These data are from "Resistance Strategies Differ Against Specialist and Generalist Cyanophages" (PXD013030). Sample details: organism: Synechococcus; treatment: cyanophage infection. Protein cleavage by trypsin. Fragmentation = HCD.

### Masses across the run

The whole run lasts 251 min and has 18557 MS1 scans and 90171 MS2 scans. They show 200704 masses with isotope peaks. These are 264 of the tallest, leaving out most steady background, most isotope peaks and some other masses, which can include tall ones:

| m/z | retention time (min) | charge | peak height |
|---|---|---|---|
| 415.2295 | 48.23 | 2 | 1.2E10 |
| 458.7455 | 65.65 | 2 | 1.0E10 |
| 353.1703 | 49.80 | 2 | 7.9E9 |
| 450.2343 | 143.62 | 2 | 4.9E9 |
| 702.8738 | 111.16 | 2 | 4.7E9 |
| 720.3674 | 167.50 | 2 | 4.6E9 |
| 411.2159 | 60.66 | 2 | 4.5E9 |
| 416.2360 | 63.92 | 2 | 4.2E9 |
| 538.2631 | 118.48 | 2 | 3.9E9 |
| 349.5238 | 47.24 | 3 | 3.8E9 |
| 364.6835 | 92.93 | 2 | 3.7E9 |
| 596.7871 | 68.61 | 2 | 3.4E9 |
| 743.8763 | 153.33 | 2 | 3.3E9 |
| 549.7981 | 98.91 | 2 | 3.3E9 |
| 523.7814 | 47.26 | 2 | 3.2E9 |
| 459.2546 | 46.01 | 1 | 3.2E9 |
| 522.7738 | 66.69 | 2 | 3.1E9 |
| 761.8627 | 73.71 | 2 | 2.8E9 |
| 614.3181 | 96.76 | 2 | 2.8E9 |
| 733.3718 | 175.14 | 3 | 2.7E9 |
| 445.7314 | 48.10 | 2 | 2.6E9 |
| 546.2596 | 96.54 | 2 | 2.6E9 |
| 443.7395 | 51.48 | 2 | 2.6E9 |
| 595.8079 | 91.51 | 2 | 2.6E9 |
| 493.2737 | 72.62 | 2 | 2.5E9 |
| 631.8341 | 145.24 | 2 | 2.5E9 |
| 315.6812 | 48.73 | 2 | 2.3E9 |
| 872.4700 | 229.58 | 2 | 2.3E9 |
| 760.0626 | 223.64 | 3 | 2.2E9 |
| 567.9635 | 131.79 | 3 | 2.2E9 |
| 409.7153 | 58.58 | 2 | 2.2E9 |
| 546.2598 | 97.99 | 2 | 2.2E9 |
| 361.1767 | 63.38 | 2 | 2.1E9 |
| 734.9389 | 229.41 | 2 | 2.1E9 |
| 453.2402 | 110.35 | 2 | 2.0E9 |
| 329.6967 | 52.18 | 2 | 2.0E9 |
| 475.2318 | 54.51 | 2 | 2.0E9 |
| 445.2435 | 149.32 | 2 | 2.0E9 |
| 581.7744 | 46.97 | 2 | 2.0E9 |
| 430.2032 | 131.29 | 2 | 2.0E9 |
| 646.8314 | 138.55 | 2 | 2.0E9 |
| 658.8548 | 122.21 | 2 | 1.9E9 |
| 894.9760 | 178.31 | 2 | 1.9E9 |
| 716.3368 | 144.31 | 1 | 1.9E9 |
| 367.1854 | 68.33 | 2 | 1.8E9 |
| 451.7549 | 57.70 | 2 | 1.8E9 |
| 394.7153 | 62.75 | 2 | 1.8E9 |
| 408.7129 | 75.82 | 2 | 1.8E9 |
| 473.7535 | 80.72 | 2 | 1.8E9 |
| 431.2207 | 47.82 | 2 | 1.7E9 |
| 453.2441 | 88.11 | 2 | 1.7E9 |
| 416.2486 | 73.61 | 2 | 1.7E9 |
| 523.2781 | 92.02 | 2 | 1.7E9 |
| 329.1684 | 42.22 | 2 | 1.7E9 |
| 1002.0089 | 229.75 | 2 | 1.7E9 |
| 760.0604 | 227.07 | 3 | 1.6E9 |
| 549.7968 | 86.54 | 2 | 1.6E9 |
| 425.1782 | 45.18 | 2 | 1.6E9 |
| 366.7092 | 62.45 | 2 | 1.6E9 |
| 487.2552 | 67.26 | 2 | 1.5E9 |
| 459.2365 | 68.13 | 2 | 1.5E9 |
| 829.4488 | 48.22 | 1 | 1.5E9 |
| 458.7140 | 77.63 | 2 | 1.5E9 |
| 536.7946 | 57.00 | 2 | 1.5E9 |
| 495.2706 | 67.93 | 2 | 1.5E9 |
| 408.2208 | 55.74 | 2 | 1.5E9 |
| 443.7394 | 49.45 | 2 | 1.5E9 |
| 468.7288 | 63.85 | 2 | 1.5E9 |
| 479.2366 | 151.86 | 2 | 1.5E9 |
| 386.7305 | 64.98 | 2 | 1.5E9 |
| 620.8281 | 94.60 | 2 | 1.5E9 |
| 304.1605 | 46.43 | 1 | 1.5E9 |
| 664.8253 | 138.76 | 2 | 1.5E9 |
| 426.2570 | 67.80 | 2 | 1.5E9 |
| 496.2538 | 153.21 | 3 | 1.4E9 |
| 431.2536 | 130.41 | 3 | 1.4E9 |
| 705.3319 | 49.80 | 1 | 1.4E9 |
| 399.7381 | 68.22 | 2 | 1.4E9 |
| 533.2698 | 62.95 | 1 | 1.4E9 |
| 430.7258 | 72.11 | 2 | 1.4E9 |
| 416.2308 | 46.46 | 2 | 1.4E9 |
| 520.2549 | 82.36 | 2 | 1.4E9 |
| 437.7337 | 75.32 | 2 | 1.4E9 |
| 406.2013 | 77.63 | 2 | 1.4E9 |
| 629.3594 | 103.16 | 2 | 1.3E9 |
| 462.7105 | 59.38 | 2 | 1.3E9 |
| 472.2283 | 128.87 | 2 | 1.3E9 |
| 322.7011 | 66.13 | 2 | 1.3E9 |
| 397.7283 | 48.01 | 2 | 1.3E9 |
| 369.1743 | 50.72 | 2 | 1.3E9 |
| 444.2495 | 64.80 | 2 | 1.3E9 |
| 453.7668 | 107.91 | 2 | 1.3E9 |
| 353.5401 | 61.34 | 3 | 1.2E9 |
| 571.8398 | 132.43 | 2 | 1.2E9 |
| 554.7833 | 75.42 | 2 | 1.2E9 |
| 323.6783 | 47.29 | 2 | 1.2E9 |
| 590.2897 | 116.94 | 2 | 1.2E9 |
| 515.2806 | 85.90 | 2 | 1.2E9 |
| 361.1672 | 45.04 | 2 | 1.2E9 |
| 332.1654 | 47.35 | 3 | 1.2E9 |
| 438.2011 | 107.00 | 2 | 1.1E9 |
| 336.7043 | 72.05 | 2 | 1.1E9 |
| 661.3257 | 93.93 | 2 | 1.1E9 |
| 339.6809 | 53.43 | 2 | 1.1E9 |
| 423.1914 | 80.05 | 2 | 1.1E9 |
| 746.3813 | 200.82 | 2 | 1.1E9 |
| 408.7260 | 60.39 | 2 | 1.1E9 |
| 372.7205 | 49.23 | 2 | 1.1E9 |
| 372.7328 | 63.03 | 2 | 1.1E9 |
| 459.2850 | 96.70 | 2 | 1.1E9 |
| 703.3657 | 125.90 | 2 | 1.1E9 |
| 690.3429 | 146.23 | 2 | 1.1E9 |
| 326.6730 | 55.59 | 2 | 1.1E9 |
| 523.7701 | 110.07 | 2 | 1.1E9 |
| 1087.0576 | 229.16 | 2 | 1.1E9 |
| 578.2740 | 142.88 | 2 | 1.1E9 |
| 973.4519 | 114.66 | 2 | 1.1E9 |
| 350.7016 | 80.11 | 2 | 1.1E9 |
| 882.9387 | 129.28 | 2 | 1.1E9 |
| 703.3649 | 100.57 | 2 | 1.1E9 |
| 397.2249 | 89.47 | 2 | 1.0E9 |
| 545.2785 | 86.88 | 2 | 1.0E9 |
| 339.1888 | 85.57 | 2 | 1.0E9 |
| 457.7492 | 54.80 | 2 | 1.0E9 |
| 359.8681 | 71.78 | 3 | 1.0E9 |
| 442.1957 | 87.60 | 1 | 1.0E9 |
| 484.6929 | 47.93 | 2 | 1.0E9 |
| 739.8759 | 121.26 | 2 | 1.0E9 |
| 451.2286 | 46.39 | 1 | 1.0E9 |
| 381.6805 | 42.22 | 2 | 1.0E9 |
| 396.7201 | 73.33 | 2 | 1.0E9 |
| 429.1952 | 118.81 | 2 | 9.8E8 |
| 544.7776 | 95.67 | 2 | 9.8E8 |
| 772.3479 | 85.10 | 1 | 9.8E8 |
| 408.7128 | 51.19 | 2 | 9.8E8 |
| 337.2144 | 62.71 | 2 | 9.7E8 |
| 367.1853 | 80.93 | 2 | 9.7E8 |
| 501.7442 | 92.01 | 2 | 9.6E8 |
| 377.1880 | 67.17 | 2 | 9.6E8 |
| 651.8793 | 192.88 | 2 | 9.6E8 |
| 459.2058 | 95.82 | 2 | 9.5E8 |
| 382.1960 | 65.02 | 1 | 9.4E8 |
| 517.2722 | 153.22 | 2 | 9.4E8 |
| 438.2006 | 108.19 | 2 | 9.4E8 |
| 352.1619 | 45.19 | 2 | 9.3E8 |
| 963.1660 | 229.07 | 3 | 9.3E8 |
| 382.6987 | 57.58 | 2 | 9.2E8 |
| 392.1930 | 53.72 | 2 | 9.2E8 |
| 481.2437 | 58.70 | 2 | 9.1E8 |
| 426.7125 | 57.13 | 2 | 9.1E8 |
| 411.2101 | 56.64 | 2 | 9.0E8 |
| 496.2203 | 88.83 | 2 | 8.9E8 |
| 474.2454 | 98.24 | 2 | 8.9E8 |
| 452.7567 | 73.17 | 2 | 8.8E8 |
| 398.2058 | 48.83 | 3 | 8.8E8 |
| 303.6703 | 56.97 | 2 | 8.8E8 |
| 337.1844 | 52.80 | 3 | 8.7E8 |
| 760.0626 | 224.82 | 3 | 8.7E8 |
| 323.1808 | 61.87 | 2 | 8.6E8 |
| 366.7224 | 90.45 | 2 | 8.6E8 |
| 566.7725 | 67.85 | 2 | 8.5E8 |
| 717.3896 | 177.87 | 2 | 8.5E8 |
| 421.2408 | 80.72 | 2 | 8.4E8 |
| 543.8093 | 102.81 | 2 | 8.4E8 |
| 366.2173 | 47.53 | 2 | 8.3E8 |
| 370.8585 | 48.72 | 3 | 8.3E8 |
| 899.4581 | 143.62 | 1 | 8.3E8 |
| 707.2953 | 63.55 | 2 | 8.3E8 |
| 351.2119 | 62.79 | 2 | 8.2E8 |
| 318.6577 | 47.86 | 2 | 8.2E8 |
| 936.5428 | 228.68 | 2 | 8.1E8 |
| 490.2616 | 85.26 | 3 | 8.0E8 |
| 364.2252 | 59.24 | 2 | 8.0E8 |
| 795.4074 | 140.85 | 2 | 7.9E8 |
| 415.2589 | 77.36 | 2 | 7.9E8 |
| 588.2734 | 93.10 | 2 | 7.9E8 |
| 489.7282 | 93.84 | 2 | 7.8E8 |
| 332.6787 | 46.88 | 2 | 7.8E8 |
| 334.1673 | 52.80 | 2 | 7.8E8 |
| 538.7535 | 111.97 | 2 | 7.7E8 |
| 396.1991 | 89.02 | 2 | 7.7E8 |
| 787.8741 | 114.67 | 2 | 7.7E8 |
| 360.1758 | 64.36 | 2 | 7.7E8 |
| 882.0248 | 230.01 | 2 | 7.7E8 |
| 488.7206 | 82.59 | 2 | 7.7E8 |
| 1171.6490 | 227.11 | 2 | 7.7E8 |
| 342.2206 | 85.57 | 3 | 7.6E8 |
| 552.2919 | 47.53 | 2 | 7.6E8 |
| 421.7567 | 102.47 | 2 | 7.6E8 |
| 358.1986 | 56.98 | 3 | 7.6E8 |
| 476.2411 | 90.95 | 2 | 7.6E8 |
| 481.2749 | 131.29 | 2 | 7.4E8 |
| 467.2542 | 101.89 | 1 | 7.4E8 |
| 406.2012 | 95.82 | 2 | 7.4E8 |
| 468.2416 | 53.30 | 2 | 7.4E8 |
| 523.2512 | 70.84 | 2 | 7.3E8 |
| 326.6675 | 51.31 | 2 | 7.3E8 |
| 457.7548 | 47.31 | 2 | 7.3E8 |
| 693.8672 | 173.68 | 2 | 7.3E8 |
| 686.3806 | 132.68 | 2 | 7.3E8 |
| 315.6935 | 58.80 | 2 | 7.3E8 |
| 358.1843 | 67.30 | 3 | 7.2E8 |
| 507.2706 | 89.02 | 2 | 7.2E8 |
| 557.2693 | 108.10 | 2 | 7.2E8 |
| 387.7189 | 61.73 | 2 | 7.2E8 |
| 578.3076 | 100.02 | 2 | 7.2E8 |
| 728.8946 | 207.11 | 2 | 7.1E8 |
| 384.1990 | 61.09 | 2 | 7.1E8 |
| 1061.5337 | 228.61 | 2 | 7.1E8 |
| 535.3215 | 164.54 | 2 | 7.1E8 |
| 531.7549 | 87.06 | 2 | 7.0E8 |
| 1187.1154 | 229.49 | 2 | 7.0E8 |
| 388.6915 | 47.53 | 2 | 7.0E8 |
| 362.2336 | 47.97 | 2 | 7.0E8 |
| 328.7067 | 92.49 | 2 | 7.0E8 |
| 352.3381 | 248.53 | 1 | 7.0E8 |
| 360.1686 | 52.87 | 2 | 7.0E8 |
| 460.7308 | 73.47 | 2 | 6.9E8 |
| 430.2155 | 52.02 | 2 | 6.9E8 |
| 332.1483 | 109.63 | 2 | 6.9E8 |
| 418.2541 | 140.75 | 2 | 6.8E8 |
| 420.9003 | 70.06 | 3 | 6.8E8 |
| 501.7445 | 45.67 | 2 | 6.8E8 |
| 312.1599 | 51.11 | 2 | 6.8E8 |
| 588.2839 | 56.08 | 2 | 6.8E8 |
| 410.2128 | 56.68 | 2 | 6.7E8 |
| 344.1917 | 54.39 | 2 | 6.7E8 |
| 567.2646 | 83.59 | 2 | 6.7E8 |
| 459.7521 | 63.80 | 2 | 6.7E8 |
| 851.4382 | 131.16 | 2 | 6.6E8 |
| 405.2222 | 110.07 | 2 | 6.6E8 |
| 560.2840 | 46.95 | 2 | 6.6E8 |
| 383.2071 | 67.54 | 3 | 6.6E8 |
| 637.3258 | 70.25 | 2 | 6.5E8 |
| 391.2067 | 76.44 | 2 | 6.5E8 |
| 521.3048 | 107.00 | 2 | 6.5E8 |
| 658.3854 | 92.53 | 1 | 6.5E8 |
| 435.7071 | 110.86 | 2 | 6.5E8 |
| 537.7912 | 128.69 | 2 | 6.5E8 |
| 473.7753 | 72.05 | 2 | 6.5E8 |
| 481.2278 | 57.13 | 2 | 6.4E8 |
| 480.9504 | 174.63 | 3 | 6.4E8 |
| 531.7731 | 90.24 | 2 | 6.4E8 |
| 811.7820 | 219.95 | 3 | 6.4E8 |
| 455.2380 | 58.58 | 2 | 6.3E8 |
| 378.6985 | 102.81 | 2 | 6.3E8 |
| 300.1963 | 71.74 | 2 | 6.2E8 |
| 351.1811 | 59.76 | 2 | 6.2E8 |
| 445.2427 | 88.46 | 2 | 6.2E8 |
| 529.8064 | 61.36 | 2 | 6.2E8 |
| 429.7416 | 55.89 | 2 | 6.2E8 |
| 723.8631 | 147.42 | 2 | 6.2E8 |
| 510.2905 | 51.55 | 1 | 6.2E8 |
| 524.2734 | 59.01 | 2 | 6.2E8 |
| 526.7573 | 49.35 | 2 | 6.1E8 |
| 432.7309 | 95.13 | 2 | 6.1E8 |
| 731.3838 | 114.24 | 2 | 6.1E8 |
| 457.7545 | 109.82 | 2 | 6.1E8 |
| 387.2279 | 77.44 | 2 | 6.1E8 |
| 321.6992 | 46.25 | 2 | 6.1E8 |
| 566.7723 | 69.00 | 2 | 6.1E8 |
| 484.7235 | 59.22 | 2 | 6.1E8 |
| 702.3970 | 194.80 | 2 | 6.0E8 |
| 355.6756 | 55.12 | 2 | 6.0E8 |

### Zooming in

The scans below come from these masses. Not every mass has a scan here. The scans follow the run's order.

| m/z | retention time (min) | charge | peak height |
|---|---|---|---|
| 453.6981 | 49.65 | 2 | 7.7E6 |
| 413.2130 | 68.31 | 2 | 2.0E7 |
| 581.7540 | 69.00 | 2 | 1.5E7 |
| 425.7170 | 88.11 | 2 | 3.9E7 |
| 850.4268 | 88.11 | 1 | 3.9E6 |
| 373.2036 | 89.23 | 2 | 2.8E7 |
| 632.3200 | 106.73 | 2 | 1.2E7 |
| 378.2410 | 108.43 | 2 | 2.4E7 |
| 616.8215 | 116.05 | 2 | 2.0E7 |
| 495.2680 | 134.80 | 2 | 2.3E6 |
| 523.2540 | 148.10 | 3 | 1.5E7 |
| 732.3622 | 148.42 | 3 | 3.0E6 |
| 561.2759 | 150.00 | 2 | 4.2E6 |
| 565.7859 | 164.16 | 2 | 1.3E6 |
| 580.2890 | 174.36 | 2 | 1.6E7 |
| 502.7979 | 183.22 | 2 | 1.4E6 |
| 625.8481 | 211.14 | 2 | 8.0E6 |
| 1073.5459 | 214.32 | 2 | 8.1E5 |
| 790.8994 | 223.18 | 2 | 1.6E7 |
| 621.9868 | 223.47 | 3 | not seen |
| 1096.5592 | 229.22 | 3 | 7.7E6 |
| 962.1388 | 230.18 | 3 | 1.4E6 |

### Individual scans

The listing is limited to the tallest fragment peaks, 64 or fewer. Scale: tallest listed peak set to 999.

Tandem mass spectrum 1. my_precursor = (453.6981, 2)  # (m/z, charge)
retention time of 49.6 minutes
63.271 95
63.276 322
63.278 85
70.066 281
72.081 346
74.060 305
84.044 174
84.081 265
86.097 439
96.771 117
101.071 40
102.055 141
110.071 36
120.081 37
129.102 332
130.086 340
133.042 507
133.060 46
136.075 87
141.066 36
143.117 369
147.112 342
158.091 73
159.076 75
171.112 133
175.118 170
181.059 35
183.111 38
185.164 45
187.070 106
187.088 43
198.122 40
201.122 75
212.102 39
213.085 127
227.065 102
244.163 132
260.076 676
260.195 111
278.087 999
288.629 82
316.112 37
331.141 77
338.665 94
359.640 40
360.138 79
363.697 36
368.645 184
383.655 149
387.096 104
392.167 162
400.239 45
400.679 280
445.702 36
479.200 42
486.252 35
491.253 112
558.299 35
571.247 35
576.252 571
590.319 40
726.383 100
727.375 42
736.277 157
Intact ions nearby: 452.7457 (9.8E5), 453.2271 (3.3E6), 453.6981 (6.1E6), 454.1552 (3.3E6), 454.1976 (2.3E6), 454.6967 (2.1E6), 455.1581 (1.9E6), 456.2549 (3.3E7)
Sequence: VAC(+57.02)PSC(+57.02)GR (confidence 98%)
Fragment matches: {"y5": 576.252, "Imm-C(cam)": 133.042, "a2": 143.117, "Imm-V": 72.081, "Imm-P": 70.066, "y6²⁺": 368.645, "y1": 175.118, "y3": 392.167, "y6": 736.277, "b2": 171.112, "y5²⁺": 288.629, "b3": 331.141, "y1-NH3": 158.091, "y4": 479.200, "y6-H2O²⁺": 359.640}

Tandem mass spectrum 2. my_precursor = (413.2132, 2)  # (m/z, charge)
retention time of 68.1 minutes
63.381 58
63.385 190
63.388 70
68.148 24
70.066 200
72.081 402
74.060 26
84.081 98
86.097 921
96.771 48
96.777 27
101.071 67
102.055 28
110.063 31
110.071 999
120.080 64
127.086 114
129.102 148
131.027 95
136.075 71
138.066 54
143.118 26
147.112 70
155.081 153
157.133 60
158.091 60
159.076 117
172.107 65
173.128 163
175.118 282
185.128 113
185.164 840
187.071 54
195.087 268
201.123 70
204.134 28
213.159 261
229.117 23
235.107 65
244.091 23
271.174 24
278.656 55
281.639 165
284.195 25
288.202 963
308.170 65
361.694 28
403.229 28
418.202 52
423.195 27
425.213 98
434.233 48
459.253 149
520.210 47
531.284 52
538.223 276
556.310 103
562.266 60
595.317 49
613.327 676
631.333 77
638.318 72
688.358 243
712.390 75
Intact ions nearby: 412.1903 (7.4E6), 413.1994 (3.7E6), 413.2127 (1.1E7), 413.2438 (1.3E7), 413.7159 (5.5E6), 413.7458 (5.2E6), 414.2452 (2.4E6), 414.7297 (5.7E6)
Sequence: HGIDDIR (confidence 99%)
Fragment matches: {"Imm-H": 110.071, "y2": 288.202, "Imm-L/I": 86.097, "y5-H2O": 613.327, "y1": 175.118, "b5": 538.223, "b2": 195.087, "y6": 688.358, "y5": 631.333, "internal-ID-CO": 201.123, "b3": 308.170, "y1-NH3": 158.091, "b5-H2O": 520.210, "y3": 403.229, "b4": 423.195, "y2-NH3": 271.174, "internal-ID": 229.117}

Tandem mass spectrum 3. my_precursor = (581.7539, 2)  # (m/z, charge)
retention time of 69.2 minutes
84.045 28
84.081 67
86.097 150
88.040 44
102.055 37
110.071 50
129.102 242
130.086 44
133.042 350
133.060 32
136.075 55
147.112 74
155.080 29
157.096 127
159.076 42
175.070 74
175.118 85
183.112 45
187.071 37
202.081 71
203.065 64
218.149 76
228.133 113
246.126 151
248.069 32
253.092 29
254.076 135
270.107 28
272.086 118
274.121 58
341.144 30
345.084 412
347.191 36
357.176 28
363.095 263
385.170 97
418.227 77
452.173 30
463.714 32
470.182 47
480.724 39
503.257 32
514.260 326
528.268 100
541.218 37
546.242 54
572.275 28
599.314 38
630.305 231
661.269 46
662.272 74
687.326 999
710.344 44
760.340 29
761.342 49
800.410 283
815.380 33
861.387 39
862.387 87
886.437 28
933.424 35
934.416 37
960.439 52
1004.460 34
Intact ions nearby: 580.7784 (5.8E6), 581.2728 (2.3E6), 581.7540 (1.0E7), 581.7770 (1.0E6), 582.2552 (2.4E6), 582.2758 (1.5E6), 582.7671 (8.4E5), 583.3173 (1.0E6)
Sequence: DSC(+57.02)IGPDAEAK (confidence 99%)
Fragment matches: {"y7": 687.326, "b3-H2O": 345.084, "Imm-C(cam)": 133.042, "y8": 800.410, "b3": 363.095, "y1-H2O": 129.102, "y6": 630.305, "internal-C(+57.02)I-CO": 246.126, "Imm-L/I": 86.097, "y4": 418.227, "y2": 218.149, "y1": 147.112, "a2": 175.070, "Imm-K-NH3": 84.081, "b2": 203.065, "internal-C(+57.02)I": 274.121, "y9": 960.439, "a1": 88.040, "y1-NH3": 130.086, "internal-DA-CO": 159.076, "y9²⁺": 480.724, "internal-DA": 187.071, "Imm-E": 102.055, "y3": 347.191, "internal-SC(+57.02)": 248.069, "internal-GPDA": 341.144, "internal-GP": 155.080, "internal-GPD": 270.107, "Imm-E-H2O": 84.045}

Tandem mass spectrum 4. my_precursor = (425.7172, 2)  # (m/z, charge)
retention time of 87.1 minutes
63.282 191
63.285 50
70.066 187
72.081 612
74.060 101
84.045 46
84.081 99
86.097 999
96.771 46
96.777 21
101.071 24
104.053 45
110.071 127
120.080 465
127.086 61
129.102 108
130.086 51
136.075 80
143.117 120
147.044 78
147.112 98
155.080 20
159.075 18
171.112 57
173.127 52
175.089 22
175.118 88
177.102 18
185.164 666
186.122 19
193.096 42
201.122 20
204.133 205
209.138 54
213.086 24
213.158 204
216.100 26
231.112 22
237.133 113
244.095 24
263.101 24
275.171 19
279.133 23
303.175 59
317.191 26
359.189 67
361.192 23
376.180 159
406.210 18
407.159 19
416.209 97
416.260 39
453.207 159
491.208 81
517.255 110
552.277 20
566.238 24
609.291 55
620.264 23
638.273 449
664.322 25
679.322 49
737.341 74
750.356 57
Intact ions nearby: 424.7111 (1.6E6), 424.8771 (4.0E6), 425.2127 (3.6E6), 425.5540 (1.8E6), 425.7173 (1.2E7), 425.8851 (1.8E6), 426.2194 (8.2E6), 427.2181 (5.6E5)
Sequence: VALC(+57.02)MAGK with an M+1 precursor (confidence 90%)
Fragment matches: {"Imm-L/I": 86.097, "Imm-V": 72.081, "y2": 204.133, "a2": 143.117, "y1-H2O": 129.102, "Imm-K-NH3": 84.081, "y1": 147.112, "prec-H2O²⁺": 416.209, "b2": 171.112, "y7": 750.356, "y1-NH3": 130.086, "y6": 679.322, "Imm-M": 104.053, "y5": 566.238, "y3": 275.171, "y2-H2O": 186.122, "y4": 406.210}

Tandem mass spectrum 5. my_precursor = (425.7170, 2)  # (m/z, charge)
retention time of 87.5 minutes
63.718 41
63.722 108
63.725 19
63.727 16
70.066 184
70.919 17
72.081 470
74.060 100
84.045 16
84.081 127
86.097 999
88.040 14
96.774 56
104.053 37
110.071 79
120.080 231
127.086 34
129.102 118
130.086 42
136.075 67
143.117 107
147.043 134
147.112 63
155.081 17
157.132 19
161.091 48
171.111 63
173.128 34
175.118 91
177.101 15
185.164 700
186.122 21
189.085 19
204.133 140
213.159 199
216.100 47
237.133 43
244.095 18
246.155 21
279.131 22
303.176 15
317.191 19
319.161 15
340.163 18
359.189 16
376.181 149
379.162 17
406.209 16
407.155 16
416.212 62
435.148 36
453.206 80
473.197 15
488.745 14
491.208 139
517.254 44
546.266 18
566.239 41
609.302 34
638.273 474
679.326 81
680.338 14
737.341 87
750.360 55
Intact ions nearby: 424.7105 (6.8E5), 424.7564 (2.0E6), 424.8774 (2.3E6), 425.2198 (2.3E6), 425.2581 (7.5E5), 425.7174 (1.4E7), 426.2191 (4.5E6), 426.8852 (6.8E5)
Sequence: VALC(+57.02)MAGK with an M+1 precursor (confidence 85%); or anything else (confidence 15%)
Fragment matches: {"Imm-L/I": 86.097, "Imm-V": 72.081, "y2": 204.133, "Imm-K-NH3": 84.081, "y1-H2O": 129.102, "a2": 143.117, "y6": 679.326, "y1": 147.112, "b2": 171.111, "prec-H2O²⁺": 416.212, "y7": 750.360, "y1-NH3": 130.086, "y5": 566.239, "Imm-M": 104.053, "y2-H2O": 186.122, "y6²⁺": 340.163, "y4": 406.209}

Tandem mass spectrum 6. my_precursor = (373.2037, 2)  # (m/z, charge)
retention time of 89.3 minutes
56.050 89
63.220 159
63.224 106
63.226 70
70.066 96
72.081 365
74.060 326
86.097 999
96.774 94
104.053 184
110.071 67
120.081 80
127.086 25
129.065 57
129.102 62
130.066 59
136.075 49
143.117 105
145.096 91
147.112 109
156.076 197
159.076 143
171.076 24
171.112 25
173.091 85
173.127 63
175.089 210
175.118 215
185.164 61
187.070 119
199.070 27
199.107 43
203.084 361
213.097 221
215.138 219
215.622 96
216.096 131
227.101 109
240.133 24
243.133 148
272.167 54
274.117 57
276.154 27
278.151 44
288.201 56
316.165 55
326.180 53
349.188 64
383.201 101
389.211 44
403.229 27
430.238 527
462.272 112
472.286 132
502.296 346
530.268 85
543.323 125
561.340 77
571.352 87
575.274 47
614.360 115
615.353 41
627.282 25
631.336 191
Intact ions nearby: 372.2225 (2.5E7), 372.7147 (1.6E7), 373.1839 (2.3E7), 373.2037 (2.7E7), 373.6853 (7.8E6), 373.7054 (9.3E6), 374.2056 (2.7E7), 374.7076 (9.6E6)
Sequence: MALPSAR (confidence 80%); or anything else (confidence 20%)
Fragment matches: {"Imm-L/I": 86.097, "y4": 430.238, "b2": 203.084, "y1": 175.118, "a2": 175.089, "Imm-M": 104.053, "y5": 543.323, "y6": 614.360, "Imm-P": 70.066, "y4²⁺": 215.622, "b3": 316.165, "y5²⁺": 272.167}

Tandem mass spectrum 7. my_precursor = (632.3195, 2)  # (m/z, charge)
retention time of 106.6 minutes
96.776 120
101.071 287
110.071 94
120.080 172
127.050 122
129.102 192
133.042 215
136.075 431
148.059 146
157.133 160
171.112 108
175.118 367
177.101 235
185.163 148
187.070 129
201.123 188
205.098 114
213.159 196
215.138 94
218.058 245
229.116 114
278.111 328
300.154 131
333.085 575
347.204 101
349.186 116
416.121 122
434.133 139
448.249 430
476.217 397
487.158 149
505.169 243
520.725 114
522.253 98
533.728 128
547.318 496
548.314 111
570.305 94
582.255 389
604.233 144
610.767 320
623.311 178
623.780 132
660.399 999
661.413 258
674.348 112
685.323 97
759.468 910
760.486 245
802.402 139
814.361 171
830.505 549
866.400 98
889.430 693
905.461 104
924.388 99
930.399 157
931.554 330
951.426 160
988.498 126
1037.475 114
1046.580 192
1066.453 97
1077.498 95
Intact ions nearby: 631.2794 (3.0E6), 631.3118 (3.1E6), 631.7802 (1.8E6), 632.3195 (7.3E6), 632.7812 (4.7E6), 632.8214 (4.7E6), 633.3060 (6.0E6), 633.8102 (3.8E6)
Sequence: C(+57.02)GDTAVLVTATR (confidence 99%)
Fragment matches: {"y6": 660.399, "y7": 759.468, "b3": 333.085, "y8": 830.505, "y5": 547.318, "y4": 448.249, "y1": 175.118, "y9": 931.554, "b2": 218.058, "b5": 505.169, "a1": 133.042, "internal-VL": 213.159, "y10": 1046.580, "internal-VT": 201.123, "prec-H2O²⁺": 623.311, "b5-H2O": 487.158, "internal-VL-CO": 185.163, "b6": 604.233, "b4": 434.133, "b4-H2O": 416.121, "internal-AV": 171.112, "y3": 347.204}

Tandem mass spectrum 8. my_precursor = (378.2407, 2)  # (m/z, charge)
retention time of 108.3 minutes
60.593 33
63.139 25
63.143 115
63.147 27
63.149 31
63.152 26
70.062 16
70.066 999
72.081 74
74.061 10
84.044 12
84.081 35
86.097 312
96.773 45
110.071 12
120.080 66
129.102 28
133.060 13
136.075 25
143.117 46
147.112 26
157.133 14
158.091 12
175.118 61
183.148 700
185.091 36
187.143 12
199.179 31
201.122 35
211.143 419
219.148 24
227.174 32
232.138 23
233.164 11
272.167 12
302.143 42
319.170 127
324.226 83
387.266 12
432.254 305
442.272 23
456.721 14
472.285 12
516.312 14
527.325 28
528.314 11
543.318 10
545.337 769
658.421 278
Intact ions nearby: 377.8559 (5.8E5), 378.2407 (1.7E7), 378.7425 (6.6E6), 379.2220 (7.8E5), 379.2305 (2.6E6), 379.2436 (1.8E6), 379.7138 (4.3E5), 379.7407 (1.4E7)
Sequence: PLLLSGR (confidence 45%); or PIILSGR (confidence 45%)
The I/L forms fit the peaks equally well.
Fragment matches, assuming the first: {"Imm-P": 70.066, "y5": 545.337, "a2": 183.148, "b2": 211.143, "Imm-L/I": 86.097, "y4": 432.254, "y6": 658.421, "y3": 319.170, "b3": 324.226, "y1": 175.118, "y3-NH3": 302.143, "internal-LS": 201.122, "internal-LL": 227.174, "internal-LL-CO": 199.179, "y5-H2O": 527.325, "y2": 232.138, "y1-NH3": 158.091, "y5-NH3": 528.314}

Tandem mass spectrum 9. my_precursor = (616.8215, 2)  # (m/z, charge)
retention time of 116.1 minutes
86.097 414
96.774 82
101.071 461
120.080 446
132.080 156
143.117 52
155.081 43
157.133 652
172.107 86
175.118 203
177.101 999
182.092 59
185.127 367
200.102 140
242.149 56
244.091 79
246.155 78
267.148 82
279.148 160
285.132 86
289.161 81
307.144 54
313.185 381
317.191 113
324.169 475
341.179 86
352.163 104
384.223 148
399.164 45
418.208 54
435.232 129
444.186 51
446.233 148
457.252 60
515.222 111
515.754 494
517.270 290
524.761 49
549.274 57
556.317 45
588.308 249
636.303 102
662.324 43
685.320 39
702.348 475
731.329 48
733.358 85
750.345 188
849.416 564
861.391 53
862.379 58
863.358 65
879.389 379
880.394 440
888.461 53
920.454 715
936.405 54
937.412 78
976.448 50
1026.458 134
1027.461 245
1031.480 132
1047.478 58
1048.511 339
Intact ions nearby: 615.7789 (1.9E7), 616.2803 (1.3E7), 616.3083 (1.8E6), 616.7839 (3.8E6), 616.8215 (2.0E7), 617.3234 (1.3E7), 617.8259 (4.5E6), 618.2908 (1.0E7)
Sequence: AIQAFNAAEAAR (confidence 99%)
Fragment matches: {"y9": 920.454, "a2": 157.133, "y8": 849.416, "y10-H2O²⁺": 515.754, "y7": 702.348, "Imm-Q": 101.071, "Imm-F": 120.080, "Imm-L/I": 86.097, "b3": 313.185, "b2": 185.127, "y10": 1048.511, "y5": 517.270, "y6": 588.308, "y1": 175.118, "b4": 384.223, "y4": 446.233, "internal-QA": 200.102, "y10-NH3": 1031.480, "y3": 317.191, "internal-QA-CO": 172.107, "y2": 246.155, "internal-IQ": 242.149, "y10²⁺": 524.761, "y7-NH3": 685.320}

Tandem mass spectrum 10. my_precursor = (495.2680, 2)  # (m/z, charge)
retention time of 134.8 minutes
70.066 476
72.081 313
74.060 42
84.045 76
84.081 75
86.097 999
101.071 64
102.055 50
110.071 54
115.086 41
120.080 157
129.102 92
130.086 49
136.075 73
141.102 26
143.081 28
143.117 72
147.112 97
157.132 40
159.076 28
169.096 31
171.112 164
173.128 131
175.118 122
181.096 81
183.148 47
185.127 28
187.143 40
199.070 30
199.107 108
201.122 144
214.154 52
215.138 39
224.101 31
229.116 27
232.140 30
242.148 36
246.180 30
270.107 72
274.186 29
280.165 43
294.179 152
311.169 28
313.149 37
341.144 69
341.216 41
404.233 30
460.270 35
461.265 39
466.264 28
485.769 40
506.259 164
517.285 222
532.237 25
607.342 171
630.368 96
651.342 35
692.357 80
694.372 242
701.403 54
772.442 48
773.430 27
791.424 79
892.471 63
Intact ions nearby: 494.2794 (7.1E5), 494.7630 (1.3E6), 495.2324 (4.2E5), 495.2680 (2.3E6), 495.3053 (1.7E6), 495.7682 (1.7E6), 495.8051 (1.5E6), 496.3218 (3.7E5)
Sequence: PTVSVPDFK (confidence 99%)
Fragment matches: {"Imm-P": 70.066, "Imm-V": 72.081, "a2": 171.112, "y4": 506.259, "Imm-F": 120.080, "y2": 294.179, "b2": 199.107, "y1": 147.112, "y1-H2O": 129.102, "b2-H2O": 181.096, "y6": 692.357, "y7": 791.424, "Imm-K-NH3": 84.081, "y8": 892.471, "y1-NH3": 130.086, "b3-H2O": 280.165, "Imm-T": 74.060, "b5-H2O": 466.264}

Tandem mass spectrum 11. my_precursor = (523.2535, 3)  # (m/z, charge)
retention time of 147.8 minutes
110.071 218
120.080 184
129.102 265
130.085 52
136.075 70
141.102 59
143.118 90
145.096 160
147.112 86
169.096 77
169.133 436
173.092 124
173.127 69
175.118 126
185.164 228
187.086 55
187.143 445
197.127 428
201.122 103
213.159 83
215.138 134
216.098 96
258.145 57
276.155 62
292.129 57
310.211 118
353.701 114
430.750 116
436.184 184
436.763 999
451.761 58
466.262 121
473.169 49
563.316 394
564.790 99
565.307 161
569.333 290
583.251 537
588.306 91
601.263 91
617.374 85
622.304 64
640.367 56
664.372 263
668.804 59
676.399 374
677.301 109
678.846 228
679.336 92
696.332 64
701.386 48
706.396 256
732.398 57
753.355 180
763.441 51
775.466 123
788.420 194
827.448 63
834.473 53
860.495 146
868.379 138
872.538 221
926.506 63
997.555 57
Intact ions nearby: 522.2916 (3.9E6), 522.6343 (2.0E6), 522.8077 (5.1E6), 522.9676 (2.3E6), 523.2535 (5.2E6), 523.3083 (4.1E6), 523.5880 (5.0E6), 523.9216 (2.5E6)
Sequence: TLKPEMDGLFC(+57.02)EK (confidence 99%)
Fragment matches: {"y4": 583.251, "a2": 187.143, "b2-H2O": 197.127, "y1-H2O": 129.102, "Imm-F": 120.080, "y3": 436.184, "y6": 753.355, "y7": 868.379, "b2": 215.138, "y1": 147.112, "y5": 696.332, "y2": 276.155, "y4²⁺": 292.129, "y2-H2O": 258.145, "y1-NH3": 130.085, "internal-PEMD": 473.169}

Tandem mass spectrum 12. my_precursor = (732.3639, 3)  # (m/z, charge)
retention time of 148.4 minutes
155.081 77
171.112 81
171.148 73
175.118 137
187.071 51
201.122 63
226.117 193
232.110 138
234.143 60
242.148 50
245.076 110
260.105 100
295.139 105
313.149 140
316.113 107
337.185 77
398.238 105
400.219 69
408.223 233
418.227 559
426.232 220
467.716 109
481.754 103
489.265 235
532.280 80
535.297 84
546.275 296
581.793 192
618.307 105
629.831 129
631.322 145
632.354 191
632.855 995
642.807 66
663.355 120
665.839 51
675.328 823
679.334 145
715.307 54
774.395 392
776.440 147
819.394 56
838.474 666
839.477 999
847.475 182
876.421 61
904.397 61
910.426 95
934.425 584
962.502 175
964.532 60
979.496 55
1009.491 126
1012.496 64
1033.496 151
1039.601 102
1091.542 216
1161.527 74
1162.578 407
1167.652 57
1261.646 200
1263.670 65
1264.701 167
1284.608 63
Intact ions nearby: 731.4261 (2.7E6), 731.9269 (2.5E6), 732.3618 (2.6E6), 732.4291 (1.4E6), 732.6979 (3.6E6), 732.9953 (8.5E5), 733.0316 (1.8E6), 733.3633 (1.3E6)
Sequence: NALHVQLADEAVC(+57.02)VGEAPSSK (confidence 99%)
Fragment matches: {"y7": 675.328, "y9": 934.425, "y4": 418.227, "b11": 1162.578, "y8": 774.395, "b10²⁺": 546.275, "y5": 489.265, "b10": 1091.542, "b12": 1261.646, "b11²⁺": 581.793, "b8": 847.475, "b9": 962.502, "y10": 1033.496, "b7": 776.440, "b12²⁺": 631.322, "internal-VC(+57.02)-CO": 232.110, "b6": 663.355, "internal-DE": 245.076, "y9²⁺": 467.716, "internal-ADE": 316.113, "y6": 618.307, "b9²⁺": 481.754, "internal-VC(+57.02)": 260.105, "b5": 535.297, "internal-AV": 171.112, "y4-H2O": 400.219, "y2": 234.143, "internal-AD": 187.071, "internal-QL": 242.148}

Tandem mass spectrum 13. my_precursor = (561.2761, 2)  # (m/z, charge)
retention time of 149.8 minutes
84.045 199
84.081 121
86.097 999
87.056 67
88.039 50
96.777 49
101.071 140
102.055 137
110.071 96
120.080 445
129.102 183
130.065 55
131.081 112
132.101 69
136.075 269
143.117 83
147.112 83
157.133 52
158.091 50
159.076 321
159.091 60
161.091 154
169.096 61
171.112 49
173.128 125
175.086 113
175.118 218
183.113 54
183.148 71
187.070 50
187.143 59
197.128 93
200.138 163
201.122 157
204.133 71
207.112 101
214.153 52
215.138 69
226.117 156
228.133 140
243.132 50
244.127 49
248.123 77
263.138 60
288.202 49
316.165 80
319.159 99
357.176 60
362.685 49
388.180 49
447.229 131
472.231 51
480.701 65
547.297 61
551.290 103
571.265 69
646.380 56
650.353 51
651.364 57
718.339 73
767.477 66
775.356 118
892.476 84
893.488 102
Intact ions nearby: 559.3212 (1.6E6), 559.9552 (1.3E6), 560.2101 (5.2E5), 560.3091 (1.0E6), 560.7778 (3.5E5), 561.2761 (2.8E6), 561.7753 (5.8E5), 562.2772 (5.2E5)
Sequence: QIEEAFGVSAA (confidence 60%); or anything else (confidence 40%)
Fragment matches: {"Imm-L/I": 86.097, "Imm-F": 120.080, "Imm-E-H2O": 84.045, "internal-GVS-H2O": 226.117, "y2": 161.091, "a1": 101.071, "Imm-E": 102.055, "b7": 775.356, "y3": 248.123, "b6": 718.339, "b5": 571.265, "a2": 214.153, "internal-GVS": 244.127}

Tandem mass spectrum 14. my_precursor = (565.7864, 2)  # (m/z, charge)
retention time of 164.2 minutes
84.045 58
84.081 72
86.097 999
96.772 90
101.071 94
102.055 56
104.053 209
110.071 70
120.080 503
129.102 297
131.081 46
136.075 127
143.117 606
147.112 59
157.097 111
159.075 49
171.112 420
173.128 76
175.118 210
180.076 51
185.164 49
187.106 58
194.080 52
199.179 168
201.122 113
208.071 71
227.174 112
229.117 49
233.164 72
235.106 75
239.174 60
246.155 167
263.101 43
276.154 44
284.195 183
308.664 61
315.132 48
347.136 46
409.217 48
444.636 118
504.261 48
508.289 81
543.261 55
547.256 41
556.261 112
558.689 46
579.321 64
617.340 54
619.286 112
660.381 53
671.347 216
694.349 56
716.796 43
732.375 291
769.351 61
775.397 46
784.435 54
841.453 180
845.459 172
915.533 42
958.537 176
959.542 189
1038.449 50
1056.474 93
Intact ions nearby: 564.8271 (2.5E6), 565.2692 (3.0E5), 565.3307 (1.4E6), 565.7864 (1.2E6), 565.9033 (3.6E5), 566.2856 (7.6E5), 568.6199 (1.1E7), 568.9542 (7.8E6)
Sequence: ASMGIYVFSR (confidence 95%)
Fragment matches: {"Imm-L/I": 86.097, "Imm-F": 120.080, "y5": 671.347, "y1": 175.118, "Imm-M": 104.053, "y7": 841.453, "Imm-Y": 136.075, "y4": 508.289, "y6": 784.435, "b2": 159.075, "y3": 409.217, "b4": 347.136, "a2": 131.081}

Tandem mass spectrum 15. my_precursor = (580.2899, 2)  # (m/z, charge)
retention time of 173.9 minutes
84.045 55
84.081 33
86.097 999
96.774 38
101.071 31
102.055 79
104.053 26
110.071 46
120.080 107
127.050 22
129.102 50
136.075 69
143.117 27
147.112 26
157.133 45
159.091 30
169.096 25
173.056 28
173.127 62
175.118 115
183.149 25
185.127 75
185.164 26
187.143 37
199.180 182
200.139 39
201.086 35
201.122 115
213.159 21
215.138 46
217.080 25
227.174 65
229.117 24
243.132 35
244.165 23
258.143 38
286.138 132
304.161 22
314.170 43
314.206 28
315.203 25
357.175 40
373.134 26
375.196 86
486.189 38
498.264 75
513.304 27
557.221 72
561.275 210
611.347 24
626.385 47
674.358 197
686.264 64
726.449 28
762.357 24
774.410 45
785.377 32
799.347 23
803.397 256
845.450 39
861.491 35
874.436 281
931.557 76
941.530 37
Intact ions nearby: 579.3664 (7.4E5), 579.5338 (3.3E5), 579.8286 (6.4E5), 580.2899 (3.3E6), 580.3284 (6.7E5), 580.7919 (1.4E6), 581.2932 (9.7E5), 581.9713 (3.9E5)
Sequence: GDIAELWAQ(+0.98)R (confidence 99%)
Fragment matches: {"Imm-L/I": 86.097, "y7": 874.436, "y6": 803.397, "y4": 561.275, "y5": 674.358, "b3": 286.138, "y1": 175.118, "internal-DI-CO": 201.122, "y3": 375.196, "Imm-E": 102.055, "internal-IA": 185.127, "Imm-E-H2O": 84.045, "internal-EL-CO": 215.138, "internal-IA-CO": 157.133, "internal-IAE": 314.170, "b4": 357.175, "a3": 258.143, "internal-EL": 243.132, "internal-AE": 201.086, "b7": 785.377, "Imm-W": 159.091, "b2": 173.056, "internal-DI": 229.117, "y2": 304.161}

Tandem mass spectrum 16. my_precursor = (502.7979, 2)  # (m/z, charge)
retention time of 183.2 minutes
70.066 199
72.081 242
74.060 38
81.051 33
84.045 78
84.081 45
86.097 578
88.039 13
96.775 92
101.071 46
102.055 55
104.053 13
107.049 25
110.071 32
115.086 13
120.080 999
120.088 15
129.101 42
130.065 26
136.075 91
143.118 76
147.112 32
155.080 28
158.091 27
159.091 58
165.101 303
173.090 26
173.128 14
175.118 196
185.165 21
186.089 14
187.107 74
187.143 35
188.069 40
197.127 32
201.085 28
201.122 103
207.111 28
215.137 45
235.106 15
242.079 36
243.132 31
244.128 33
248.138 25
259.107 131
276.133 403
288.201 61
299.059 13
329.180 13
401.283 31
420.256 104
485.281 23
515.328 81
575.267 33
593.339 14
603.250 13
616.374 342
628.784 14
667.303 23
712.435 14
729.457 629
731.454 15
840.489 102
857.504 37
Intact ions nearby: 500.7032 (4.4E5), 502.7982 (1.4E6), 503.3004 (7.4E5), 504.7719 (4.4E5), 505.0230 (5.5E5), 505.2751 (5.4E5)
Sequence: FQITNLLR (confidence 99%)
Fragment matches: {"Imm-F": 120.080, "y6": 729.457, "Imm-L/I": 86.097, "b2": 276.133, "y5": 616.374, "y1": 175.118, "b2-NH3": 259.107, "y7-H2O²⁺": 420.256, "y7-NH3": 840.489, "y4": 515.328, "Imm-Q-NH3": 84.045, "y2": 288.201, "Imm-Q": 101.071, "internal-IT": 215.137, "Imm-T": 74.060, "internal-IT-CO": 187.143, "internal-IT-H2O": 197.127, "y3": 401.283, "y1-NH3": 158.091, "a2": 248.138, "y6-NH3": 712.435, "internal-ITN": 329.180}

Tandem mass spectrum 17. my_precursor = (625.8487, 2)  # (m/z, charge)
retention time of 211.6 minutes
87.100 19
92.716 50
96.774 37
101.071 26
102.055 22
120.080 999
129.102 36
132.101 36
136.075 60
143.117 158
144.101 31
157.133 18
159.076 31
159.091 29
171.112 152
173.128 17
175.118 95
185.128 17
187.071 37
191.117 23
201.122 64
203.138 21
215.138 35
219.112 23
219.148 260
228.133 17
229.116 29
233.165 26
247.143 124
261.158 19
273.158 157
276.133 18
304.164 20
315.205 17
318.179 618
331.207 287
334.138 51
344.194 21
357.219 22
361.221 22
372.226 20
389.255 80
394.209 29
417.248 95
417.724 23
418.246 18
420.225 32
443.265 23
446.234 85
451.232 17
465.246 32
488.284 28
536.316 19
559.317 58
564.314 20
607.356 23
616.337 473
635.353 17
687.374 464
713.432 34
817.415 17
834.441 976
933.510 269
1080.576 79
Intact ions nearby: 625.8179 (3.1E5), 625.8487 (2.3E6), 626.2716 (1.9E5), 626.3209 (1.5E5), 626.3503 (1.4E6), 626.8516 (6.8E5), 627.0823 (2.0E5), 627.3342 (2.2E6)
Sequence: GLFVFAGIDGVR (confidence 99%)
Fragment matches: {"Imm-F": 120.080, "y8": 834.441, "b3": 318.179, "y6": 616.337, "y7": 687.374, "y3": 331.207, "y9": 933.510, "internal-FV-CO": 219.148, "a2": 143.117, "b2": 171.112, "internal-FV": 247.143, "b4": 417.248, "y1": 175.118, "y4": 446.234, "a4": 389.255, "y10": 1080.576, "internal-ID-CO": 201.122, "y5": 559.317, "internal-FVFA": 465.246, "internal-FVF": 394.209, "internal-ID": 229.116, "internal-LF-CO": 233.165, "internal-FA-CO": 191.117, "a6": 607.356, "internal-FA": 219.112, "y8²⁺": 417.724, "y7²⁺": 344.194, "b5": 564.314, "internal-LF": 261.158, "a5": 536.316, "internal-FAG": 276.133, "b6": 635.353, "y8-NH3": 817.415}

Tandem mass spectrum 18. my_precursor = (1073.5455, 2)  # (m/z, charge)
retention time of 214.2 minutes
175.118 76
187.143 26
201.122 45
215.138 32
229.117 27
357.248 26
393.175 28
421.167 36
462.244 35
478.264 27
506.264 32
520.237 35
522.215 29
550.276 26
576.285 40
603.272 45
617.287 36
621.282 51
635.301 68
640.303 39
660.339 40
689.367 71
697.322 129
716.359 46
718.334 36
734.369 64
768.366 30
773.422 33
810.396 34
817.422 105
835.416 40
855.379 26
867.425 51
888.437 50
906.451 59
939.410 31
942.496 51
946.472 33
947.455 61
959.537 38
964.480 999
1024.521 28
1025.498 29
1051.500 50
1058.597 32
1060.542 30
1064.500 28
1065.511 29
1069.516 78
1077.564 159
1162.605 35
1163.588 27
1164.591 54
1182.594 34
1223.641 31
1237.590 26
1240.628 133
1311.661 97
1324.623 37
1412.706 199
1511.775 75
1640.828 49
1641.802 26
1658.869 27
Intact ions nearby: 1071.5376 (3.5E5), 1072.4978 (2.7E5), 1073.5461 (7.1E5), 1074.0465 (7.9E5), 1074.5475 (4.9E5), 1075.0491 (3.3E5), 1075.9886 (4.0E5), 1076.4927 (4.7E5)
Sequence: LTSGFEVTAYIPGIGHNLQE (confidence 99%)
Fragment matches: {"y9": 964.480, "y13": 1412.706, "y10": 1077.564, "y11": 1240.628, "y6": 697.322, "y12": 1311.661, "b10": 1069.516, "y14": 1511.775, "b6": 635.301, "b7": 734.369, "y9-NH3": 947.455, "b9": 906.451, "b11-H2O": 1164.591, "y8": 867.425, "b9-H2O": 888.437, "b10-H2O": 1051.500, "y15": 1640.828, "b7-H2O": 716.359, "internal-VT": 201.122, "b8": 835.416, "internal-PGIGHN": 576.285, "y5": 640.303, "internal-SGFE": 421.167, "b6-H2O": 617.287, "internal-PGIGH": 462.244, "b11": 1182.594, "y9-H2O": 946.472, "b2": 215.138, "b5": 506.264, "y10-NH3": 1060.542, "internal-TSGF": 393.175, "internal-EV": 229.117, "a5": 478.264, "a2": 187.143}

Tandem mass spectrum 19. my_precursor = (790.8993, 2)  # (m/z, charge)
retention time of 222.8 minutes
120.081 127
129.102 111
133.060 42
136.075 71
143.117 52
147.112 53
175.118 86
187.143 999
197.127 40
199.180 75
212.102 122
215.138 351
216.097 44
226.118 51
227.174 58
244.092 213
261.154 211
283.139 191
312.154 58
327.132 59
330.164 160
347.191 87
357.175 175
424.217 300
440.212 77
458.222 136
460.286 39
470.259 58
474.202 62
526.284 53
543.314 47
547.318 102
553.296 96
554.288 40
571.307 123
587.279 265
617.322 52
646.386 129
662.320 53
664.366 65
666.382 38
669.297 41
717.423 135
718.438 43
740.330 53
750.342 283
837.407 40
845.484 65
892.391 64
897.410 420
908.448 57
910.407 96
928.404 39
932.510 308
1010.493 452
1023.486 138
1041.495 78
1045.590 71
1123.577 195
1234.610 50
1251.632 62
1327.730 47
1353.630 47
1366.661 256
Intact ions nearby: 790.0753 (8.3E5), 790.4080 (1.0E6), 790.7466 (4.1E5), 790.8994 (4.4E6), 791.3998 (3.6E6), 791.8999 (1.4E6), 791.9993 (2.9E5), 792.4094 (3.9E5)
Sequence: TLDQLLFYYYNK (confidence 99%)
Fragment matches: {"a2": 187.143, "y7": 1010.493, "y6": 897.410, "b2": 215.138, "y3": 424.217, "y5": 750.342, "y4": 587.279, "y10": 1366.661, "internal-DQ": 244.092, "y2": 261.154, "y8": 1123.577, "internal-LDQ": 357.175, "b3": 330.164, "b4": 458.222, "Imm-F": 120.081, "b5": 571.307, "y1-H2O": 129.102, "b5-H2O": 553.296, "b4-H2O": 440.212, "internal-LL-CO": 199.180, "Imm-Y": 136.075, "y9": 1251.632, "internal-FYY": 474.202, "internal-YY": 327.132, "internal-LDQL": 470.259, "b3-H2O": 312.154, "internal-LL": 227.174, "y1": 147.112, "y9-NH3": 1234.610, "a5": 543.314, "internal-DQ-CO": 216.097, "b2-H2O": 197.127, "b6-H2O": 666.382}

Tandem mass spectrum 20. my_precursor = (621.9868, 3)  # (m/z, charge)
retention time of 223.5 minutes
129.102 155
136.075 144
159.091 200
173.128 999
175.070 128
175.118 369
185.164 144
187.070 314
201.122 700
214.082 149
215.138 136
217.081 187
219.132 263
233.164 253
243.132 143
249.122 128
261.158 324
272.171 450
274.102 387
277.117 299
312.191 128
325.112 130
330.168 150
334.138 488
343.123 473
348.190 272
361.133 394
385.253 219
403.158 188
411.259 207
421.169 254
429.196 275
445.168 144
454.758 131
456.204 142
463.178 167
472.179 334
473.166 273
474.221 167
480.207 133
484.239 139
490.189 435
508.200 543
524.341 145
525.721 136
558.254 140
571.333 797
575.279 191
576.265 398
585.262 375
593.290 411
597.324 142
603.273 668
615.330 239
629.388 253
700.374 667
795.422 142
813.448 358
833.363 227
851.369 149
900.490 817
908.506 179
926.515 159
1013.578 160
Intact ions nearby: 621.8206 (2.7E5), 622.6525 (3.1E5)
Sequence: TVFTSDEAISLEWLPR (confidence 99%)
Fragment matches: {"a2": 173.128, "y7": 900.490, "y4": 571.333, "b2": 201.122, "y5": 700.374, "y2": 272.171, "y1": 175.118, "internal-DEAI": 429.196, "b3": 348.190, "b8-H2O": 833.363, "y3": 385.253, "Imm-W": 159.091, "y8": 1013.578, "b8": 851.369}

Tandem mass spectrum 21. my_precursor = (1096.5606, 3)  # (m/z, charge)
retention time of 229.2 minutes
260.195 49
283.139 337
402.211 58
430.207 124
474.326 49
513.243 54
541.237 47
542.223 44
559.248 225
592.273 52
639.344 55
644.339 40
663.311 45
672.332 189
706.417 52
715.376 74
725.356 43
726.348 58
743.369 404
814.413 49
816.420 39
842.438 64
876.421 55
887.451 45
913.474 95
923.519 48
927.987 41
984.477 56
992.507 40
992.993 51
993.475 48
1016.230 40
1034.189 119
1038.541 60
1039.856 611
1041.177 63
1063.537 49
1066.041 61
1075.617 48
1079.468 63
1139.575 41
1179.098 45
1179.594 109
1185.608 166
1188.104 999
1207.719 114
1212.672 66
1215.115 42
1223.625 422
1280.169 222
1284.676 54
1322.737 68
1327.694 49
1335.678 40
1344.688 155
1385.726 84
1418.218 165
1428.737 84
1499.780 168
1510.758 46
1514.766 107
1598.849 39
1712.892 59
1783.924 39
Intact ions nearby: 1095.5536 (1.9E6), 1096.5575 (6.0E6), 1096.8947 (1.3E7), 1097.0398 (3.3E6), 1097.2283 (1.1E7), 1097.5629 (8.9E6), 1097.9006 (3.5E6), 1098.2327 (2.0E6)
Sequence: VAPGQFEIAPFFEAANVASDHQQLIM(+15.99)TVLK (confidence 98%)
Fragment matches: {"y21²⁺": 1188.104, "y28³⁺": 1039.856, "y22²⁺": 1223.625, "internal-PGQ": 283.139, "internal-PGQFE": 559.248, "y23²⁺": 1280.169, "internal-PGQFEI": 672.332, "y13": 1499.780, "y25²⁺": 1418.218, "y24²⁺": 1344.688, "internal-PGQF": 430.207, "y21-NH3²⁺": 1179.594, "b9": 913.474, "y12": 1428.737, "b8": 842.438, "y19²⁺": 1066.041, "y15": 1712.892, "internal-PFFEA": 592.273, "y2": 260.195, "y29³⁺": 1063.537, "y27²⁺": 1510.758, "internal-PFFEAA": 663.311, "y21-H2O²⁺": 1179.098, "y22-NH3²⁺": 1215.115, "y20²⁺": 1139.575, "y17²⁺": 927.987, "y24-H2O²⁺": 1335.678, "y18²⁺": 992.507, "y14": 1598.849, "y16": 1783.924}

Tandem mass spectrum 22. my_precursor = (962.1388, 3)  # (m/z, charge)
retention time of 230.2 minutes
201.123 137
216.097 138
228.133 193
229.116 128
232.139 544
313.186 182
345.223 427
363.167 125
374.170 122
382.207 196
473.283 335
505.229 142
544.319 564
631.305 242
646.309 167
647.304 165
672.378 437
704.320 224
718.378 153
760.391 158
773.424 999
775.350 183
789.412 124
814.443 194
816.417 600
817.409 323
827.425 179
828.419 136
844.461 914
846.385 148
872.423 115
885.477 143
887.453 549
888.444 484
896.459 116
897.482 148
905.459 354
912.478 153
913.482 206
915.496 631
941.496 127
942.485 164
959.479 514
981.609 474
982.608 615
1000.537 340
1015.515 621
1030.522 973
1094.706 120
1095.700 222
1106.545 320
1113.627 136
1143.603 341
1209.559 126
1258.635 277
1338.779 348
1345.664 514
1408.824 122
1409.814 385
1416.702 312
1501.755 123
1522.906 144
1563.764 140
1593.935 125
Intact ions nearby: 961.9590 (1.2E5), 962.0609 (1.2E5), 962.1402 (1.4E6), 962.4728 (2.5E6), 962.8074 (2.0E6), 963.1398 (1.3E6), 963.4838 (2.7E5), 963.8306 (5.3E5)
Sequence: LAQFDELAAFSQFASDLDAATQAQLGR (confidence 99%)
Fragment matches: {"y7": 773.424, "y10": 1030.522, "y8": 844.461, "y9": 915.496, "y5": 544.319, "y2": 232.139, "y13": 1345.664, "b9": 959.479, "b8": 888.444, "y6": 672.378, "y3": 345.223, "y11": 1143.603, "y4": 473.283, "b7": 817.409, "b10": 1106.545, "y14": 1416.702, "y12": 1258.635, "b6": 704.320, "b3": 313.186, "y8-NH3": 827.425, "y9-H2O": 897.482, "internal-FDEL": 505.229, "y15": 1563.764, "internal-SQ": 216.097, "internal-DL-CO": 201.123, "internal-DL": 229.116, "internal-FSQ": 363.167, "a7": 789.412}

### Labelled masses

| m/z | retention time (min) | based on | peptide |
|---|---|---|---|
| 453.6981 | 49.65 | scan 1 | VAC(+57.02)PSC(+57.02)GR |
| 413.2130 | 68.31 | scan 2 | HGIDDIR |
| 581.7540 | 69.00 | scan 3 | DSC(+57.02)IGPDAEAK |
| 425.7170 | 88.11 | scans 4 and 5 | VALC(+57.02)MAGK with an M+1 precursor |
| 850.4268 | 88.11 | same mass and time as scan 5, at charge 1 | VALC(+57.02)MAGK with an M+1 precursor |
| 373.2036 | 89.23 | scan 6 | MALPSAR (uncertain) |
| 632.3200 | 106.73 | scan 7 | C(+57.02)GDTAVLVTATR |
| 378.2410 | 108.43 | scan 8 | PLLLSGR (I or L uncertain) |
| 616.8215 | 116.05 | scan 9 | AIQAFNAAEAAR |
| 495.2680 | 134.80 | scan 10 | PTVSVPDFK |
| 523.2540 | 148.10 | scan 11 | TLKPEMDGLFC(+57.02)EK |
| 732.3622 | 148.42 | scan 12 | NALHVQLADEAVC(+57.02)VGEAPSSK |
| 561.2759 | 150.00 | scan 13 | QIEEAFGVSAA (uncertain) |
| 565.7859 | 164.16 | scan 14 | ASMGIYVFSR |
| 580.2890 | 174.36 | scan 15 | GDIAELWAQ(+0.98)R |
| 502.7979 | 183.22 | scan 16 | FQITNLLR |
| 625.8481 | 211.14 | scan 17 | GLFVFAGIDGVR |
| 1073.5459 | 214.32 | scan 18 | LTSGFEVTAYIPGIGHNLQE |
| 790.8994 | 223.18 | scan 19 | TLDQLLFYYYNK |
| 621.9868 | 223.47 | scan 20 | TVFTSDEAISLEWLPR |
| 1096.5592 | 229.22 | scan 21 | VAPGQFEIAPFFEAANVASDHQQLIM(+15.99)TVLK |
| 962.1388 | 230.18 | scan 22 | LAQFDELAAFSQFASDLDAATQAQLGR |